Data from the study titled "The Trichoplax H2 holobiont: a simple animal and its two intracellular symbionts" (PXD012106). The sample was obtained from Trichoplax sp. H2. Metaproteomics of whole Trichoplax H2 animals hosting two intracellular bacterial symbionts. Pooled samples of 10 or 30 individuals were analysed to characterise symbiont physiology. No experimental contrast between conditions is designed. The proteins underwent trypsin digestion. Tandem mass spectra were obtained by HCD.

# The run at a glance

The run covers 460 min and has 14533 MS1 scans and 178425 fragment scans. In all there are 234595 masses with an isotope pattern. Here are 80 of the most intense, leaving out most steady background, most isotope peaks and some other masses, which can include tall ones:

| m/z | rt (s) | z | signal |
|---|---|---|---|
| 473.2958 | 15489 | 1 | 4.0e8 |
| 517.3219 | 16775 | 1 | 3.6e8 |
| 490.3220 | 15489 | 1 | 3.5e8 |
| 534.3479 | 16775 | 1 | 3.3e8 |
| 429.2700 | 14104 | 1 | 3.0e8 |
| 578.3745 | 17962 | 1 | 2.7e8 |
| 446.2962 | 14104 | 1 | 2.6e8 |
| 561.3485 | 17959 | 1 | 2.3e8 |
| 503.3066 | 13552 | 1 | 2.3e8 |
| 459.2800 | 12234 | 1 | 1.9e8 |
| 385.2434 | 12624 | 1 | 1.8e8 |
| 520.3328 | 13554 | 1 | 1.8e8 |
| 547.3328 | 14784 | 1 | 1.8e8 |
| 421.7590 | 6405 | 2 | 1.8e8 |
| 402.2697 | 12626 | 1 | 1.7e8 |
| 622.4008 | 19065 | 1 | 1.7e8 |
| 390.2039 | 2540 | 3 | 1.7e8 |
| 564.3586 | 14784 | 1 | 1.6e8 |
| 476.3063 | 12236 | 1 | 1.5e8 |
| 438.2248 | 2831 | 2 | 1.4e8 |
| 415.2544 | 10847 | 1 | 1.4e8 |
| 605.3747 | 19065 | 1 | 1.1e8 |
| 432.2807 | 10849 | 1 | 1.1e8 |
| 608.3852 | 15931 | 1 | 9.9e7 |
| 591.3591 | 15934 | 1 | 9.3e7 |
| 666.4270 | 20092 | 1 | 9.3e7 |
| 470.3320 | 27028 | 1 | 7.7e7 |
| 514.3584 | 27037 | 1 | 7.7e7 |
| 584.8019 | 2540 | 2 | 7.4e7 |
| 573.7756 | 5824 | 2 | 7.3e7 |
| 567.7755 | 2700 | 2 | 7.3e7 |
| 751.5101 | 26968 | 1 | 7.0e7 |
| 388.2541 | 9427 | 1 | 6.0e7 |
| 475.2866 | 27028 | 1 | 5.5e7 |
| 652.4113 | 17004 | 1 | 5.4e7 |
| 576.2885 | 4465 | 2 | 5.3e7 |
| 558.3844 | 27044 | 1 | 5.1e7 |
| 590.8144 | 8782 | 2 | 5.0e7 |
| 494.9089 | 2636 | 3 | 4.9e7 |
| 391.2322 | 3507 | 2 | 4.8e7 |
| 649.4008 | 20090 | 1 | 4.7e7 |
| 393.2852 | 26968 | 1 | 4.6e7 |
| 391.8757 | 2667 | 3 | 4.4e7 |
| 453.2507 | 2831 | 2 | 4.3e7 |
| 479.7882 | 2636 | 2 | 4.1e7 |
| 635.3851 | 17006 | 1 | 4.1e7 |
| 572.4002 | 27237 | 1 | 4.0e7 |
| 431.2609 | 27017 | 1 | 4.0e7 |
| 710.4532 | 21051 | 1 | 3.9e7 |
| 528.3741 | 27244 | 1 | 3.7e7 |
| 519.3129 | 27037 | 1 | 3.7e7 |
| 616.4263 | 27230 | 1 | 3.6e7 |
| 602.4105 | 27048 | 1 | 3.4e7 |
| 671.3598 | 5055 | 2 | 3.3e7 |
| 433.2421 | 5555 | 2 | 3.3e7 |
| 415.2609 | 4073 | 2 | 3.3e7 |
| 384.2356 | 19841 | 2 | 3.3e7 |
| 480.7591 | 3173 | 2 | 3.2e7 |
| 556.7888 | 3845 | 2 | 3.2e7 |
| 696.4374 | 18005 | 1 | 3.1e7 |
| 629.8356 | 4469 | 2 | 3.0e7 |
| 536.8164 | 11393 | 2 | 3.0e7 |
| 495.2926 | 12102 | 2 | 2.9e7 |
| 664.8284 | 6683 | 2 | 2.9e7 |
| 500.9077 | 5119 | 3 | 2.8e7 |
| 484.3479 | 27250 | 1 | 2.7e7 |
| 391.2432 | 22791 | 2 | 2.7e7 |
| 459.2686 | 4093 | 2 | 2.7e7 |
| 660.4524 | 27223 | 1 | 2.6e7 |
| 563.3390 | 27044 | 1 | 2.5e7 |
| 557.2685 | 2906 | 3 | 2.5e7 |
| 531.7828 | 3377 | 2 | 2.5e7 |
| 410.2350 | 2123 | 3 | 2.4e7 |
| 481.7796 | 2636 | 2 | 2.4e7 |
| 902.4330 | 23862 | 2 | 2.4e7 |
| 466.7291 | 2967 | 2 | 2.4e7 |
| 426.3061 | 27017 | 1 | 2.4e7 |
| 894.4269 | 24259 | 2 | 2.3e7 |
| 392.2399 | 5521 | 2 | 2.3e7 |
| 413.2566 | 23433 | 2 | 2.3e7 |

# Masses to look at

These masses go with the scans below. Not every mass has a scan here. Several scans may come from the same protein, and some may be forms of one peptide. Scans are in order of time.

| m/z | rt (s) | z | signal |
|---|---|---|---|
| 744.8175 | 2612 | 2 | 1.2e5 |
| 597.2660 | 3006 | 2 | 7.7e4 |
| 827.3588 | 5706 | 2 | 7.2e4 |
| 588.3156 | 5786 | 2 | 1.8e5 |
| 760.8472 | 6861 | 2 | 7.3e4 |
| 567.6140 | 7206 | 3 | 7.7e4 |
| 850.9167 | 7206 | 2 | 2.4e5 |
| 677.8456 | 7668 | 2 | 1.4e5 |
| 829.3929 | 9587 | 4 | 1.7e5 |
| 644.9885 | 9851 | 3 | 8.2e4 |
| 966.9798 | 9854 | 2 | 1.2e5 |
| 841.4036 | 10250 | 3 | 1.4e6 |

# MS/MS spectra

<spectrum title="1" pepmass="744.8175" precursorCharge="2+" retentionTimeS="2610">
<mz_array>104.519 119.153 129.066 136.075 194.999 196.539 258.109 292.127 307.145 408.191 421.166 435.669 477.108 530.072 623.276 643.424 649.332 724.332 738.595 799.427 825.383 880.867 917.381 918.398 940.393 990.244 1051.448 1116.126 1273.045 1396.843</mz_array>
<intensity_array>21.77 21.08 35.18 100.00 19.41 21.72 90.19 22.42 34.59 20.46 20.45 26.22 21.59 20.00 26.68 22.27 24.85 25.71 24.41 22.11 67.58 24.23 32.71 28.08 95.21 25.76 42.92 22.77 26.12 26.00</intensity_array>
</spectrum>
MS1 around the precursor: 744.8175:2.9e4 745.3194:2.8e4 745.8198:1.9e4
Top hit: AGEYQDTTGSATC(cam)K (0.99)
Source protein: TNFR-Cys domain-containing protein (TRIADDRAFT_51343, B3RIJ8, Trichoplax adhaerens)
Annotated peaks: y2 307.15, y3 408.19, y6 623.28, y7 724.33, y8 825.38, y9 940.39, b2 129.07, b3 258.11, b4 421.17, y10-NH3 1051.45, internal YQ 292.13, Imm-Y 136.08

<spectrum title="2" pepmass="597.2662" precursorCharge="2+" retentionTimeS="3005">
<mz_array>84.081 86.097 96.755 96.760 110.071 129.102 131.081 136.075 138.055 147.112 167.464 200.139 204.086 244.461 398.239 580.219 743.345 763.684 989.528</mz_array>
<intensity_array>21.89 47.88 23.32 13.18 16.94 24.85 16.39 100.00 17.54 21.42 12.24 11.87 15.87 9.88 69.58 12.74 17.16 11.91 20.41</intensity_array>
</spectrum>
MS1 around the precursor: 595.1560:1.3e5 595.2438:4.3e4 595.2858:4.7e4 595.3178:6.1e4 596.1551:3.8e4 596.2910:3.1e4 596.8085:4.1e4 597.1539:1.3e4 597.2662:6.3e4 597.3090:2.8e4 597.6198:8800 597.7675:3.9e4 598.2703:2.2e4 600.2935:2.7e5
Top hit: SAYENAC(cam)PPGK (0.80)
Source protein: TNFR-Cys domain-containing protein (TRIADDRAFT_51343, B3RIJ8, Trichoplax adhaerens), if the peptide is right
Annotated peaks: y1 147.11, y4 398.24, y7 743.35, y1-H2O 129.10, a2 131.08, Imm-K-NH3 84.08, Imm-Y 136.08

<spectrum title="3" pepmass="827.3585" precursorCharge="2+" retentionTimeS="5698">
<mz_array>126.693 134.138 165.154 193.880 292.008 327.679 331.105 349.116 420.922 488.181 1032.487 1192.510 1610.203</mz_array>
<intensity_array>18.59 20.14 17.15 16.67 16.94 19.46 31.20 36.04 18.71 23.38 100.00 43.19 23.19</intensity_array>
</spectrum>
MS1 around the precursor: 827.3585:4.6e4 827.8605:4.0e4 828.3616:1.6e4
Top hit: TC(cam)SIC(cam)PAGSYGNPNR (0.60)
Source protein: TNFR-Cys domain-containing protein (TRIADDRAFT_51343, B3RIJ8, Trichoplax adhaerens), if the peptide is right
Annotated peaks: y10 1032.49, y11 1192.51, b3 349.12, b3-H2O 331.11

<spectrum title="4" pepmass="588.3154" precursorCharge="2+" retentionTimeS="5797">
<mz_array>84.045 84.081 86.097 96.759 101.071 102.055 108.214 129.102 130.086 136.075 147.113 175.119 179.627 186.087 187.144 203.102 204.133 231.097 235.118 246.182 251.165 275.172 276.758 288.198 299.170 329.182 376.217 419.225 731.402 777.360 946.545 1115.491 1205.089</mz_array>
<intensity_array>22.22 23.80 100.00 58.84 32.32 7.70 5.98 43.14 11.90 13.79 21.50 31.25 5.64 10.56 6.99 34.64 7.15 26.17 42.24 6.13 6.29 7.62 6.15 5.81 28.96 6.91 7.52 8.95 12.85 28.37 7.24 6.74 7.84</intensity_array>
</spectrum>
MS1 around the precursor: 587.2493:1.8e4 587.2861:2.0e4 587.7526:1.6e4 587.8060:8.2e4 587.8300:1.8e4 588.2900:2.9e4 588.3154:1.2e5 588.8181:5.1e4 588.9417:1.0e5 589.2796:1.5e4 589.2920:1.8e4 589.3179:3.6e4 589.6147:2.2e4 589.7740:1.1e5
Top hit: TETLNVVNTGK (0.99)
Source protein: Rho-GAP domain-containing protein (TRIADDRAFT_32656, B3SBC8, Trichoplax adhaerens)
Annotated peaks: y1 147.11, y2 204.13, y4 419.23, y7 731.40, b2 231.10, y1-H2O 129.10, y1-NH3 130.09, a2 203.10, internal TLN 329.18, Imm-E-H2O 84.05, Imm-K-NH3 84.08, Imm-L/I 86.10, Imm-E 102.06

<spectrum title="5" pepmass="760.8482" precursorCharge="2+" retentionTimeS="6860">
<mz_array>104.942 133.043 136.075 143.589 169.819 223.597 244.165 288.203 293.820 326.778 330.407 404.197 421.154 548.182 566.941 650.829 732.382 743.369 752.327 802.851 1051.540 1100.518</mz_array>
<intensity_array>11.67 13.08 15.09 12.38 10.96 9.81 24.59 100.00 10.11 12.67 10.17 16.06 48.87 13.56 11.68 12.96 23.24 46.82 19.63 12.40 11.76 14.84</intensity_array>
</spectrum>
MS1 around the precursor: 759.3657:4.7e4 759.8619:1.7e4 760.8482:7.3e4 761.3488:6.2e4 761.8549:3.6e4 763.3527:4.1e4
Top hit: C(cam)PYGTAQPEIC(cam)PK (0.90)
Source protein: TNFR-Cys domain-containing protein (TRIADDRAFT_51343, B3RIJ8, Trichoplax adhaerens)
Annotated peaks: y2 244.17, y3 404.20, y6 743.37, b3 421.15, a1 133.04, precursor-NH3²⁺ 752.33, Imm-Y 136.08

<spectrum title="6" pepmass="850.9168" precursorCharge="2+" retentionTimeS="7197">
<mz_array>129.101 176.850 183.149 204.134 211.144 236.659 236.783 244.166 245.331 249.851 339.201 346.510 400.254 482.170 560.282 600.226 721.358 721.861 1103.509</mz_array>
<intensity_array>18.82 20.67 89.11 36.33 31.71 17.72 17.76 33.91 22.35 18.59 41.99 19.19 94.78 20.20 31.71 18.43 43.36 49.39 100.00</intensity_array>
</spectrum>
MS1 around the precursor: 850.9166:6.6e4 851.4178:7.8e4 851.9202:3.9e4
Top hit: SATPIQGSDANVC(cam)PVGK (0.90)
Source protein: TNFR-Cys domain-containing protein (TRIADDRAFT_51343, B3RIJ8, Trichoplax adhaerens)
Annotated peaks: y2 204.13, y4 400.25, y5 560.28, y11 1103.51, y14²⁺ 721.36, y1-H2O 129.10, internal PI-CO 183.15, internal PI 211.14, internal PIQ 339.20, y14²⁺ M+1 721.86

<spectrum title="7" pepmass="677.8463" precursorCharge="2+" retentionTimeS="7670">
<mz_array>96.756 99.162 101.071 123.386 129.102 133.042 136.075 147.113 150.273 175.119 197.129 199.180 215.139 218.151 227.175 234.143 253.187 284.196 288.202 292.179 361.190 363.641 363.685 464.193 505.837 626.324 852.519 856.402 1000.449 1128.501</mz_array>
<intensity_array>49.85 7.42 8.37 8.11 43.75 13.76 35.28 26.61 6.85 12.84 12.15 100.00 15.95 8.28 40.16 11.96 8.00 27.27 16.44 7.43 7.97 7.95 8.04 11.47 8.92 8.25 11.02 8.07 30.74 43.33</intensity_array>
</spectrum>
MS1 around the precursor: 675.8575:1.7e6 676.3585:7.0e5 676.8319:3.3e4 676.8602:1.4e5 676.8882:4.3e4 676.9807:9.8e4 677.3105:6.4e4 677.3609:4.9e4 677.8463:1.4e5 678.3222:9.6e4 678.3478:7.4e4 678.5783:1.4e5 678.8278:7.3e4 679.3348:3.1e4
Top hit: ILGAGSSGSYIDSK (0.90)
Source protein: TNFR-Cys domain-containing protein (TRIADDRAFT_51343, B3RIJ8, Trichoplax adhaerens)
Annotated peaks: y1 147.11, y2 234.14, y8 856.40, y10 1000.45, y12 1128.50, b2 227.18, b3 284.20, y1-H2O 129.10, a2 199.18, Imm-Y 136.08

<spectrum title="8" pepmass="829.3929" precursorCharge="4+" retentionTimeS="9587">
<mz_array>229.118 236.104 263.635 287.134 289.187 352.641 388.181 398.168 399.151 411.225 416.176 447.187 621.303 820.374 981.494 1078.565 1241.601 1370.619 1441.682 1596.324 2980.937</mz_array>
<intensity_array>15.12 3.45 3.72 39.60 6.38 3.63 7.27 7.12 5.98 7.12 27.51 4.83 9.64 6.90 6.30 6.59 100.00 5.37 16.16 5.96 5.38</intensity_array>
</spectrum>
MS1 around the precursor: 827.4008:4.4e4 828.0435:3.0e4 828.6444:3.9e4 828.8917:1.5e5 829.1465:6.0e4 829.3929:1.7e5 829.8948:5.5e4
Top hit: unassigned

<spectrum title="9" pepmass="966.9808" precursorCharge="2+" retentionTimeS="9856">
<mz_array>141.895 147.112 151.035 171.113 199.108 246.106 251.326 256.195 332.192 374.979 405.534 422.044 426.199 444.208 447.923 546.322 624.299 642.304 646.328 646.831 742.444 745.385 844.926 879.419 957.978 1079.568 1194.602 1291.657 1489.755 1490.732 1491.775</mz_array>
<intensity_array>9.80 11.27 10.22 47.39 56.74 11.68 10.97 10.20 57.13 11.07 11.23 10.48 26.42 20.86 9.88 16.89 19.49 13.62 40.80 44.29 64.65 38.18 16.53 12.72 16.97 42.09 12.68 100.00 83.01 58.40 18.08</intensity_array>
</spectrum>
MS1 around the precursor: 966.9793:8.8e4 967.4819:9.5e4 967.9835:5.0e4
Top hit: TGSPTPTPDSSYPVTIGQK (0.99)
Source protein: TNFR-Cys domain-containing protein (TRIADDRAFT_51343, B3RIJ8, Trichoplax adhaerens)
Annotated peaks: y1 147.11, y3 332.19, y5 546.32, y7 742.44, y10 1079.57, y11 1194.60, y12 1291.66, y12²⁺ 646.33, y14 1489.76, y14²⁺ 745.39, b3 246.11, b5 444.21, b7 642.30, y17-NH3²⁺ 879.42, b5-H2O 426.20, b7-H2O 624.30, precursor-H2O²⁺ 957.98, internal IG 171.11, internal PT 199.11, y12²⁺ M+1 646.83

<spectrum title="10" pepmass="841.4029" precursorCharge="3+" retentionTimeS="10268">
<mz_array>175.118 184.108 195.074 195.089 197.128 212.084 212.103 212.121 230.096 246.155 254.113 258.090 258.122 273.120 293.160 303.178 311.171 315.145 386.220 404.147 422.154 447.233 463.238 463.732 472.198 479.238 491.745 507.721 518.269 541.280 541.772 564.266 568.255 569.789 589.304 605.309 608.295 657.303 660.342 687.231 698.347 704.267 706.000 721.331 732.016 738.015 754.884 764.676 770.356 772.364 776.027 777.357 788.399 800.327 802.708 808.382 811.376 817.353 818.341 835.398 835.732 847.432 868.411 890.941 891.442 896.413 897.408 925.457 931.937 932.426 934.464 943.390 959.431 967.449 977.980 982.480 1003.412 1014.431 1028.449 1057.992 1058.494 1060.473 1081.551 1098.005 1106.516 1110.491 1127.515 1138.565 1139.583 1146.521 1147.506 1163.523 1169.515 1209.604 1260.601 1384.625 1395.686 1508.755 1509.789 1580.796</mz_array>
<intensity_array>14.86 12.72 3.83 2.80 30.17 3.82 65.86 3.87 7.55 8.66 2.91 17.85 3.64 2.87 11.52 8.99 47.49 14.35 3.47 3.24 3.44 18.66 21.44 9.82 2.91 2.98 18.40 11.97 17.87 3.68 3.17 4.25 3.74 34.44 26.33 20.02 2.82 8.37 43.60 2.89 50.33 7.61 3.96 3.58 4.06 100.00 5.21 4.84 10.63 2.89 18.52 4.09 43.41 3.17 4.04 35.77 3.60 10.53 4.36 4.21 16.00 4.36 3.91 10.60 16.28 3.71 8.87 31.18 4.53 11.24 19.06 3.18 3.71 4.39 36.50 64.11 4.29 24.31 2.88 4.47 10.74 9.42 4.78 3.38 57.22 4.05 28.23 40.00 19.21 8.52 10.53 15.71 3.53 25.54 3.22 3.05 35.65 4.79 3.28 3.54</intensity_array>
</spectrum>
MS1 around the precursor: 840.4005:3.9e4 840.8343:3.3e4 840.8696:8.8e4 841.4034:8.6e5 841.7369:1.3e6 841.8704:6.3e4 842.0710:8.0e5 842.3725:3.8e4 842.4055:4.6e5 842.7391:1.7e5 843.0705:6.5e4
Top hit: VPNPC(cam)SSSNAIWAGVGHQAAAGSGAR (0.75)
Annotated peaks: y1 175.12, y2 246.16, y3 303.18, y5 447.23, y6 518.27, y7 589.30, y8 660.34, y9 788.40, y10 925.46, y10²⁺ 463.24, y11 982.48, y11²⁺ 491.75, y12 1081.55, y12²⁺ 541.28, y13 1138.57, y13²⁺ 569.79, y14 1209.60, y14²⁺ 605.31, y15 1395.69, y15²⁺ 698.35, y16 1508.76, y16²⁺ 754.88, y18²⁺ 847.43, y19²⁺ 890.94, y20²⁺ 934.46, y21²⁺ 977.98, y22²⁺ 1057.99, y23²⁺ 1106.52, y23³⁺ 738.02, y24²⁺ 1163.52, y24³⁺ 776.03, y25³⁺ 808.38, b2 197.13, b3 311.17, b5 568.26, b9 943.39, b10 1014.43, b11 1127.52, b13 1384.63, b18²⁺ 931.94, b19²⁺ 967.45, y23-NH3²⁺ 1098.01, b3-H2O 293.16, b11-NH3 1110.49, b22-NH3²⁺ 1058.49, precursor-H2O³⁺ 835.40, precursor-NH3³⁺ 835.73, internal PN-CO 184.11, internal GH 195.09, internal PN 212.10, internal PC(cam)-CO 230.10, internal PC(cam) 258.09, internal WA 258.12, internal SNA 273.12, internal WAG 315.15, y19²⁺ M+1 891.44

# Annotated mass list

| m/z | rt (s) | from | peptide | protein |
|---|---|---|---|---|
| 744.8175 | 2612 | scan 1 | AGEYQDTTGSATC(cam)K | TNFR-Cys domain-containing protein (B3RIJ8) |
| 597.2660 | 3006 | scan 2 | SAYENAC(cam)PPGK (uncertain) | TNFR-Cys domain-containing protein (B3RIJ8), if the peptide is right |
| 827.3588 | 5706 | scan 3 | TC(cam)SIC(cam)PAGSYGNPNR (uncertain) | TNFR-Cys domain-containing protein (B3RIJ8), if the peptide is right |
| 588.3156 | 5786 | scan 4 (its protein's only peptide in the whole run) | TETLNVVNTGK | Rho-GAP domain-containing protein (B3SBC8) (rests on one peptide) |
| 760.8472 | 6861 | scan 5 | C(cam)PYGTAQPEIC(cam)PK | TNFR-Cys domain-containing protein (B3RIJ8) |
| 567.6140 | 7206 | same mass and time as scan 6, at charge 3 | SATPIQGSDANVC(cam)PVGK | TNFR-Cys domain-containing protein (B3RIJ8) |
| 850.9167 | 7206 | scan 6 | SATPIQGSDANVC(cam)PVGK | TNFR-Cys domain-containing protein (B3RIJ8) |
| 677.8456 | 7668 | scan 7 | ILGAGSSGSYIDSK | TNFR-Cys domain-containing protein (B3RIJ8) |
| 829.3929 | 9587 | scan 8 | unlabelled | - |
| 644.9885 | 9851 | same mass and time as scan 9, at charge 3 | TGSPTPTPDSSYPVTIGQK | TNFR-Cys domain-containing protein (B3RIJ8) |
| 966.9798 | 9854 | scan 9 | TGSPTPTPDSSYPVTIGQK | TNFR-Cys domain-containing protein (B3RIJ8) |
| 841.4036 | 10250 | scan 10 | VPNPC(cam)SSSNAIWAGVGHQAAAGSGAR (uncertain) | - |

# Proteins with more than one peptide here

- Scans 1, 5, 6, 7 and 9: 5 peptides of TNFR-Cys domain-containing protein (TRIADDRAFT_51343, B3RIJ8, Trichoplax adhaerens). These scans cover residues 1825-1837, 3664-3677, 3768-3784, 4848-4866 and 7515-7528 of its 7662 residues. Scans 2 and 3 may belong here too.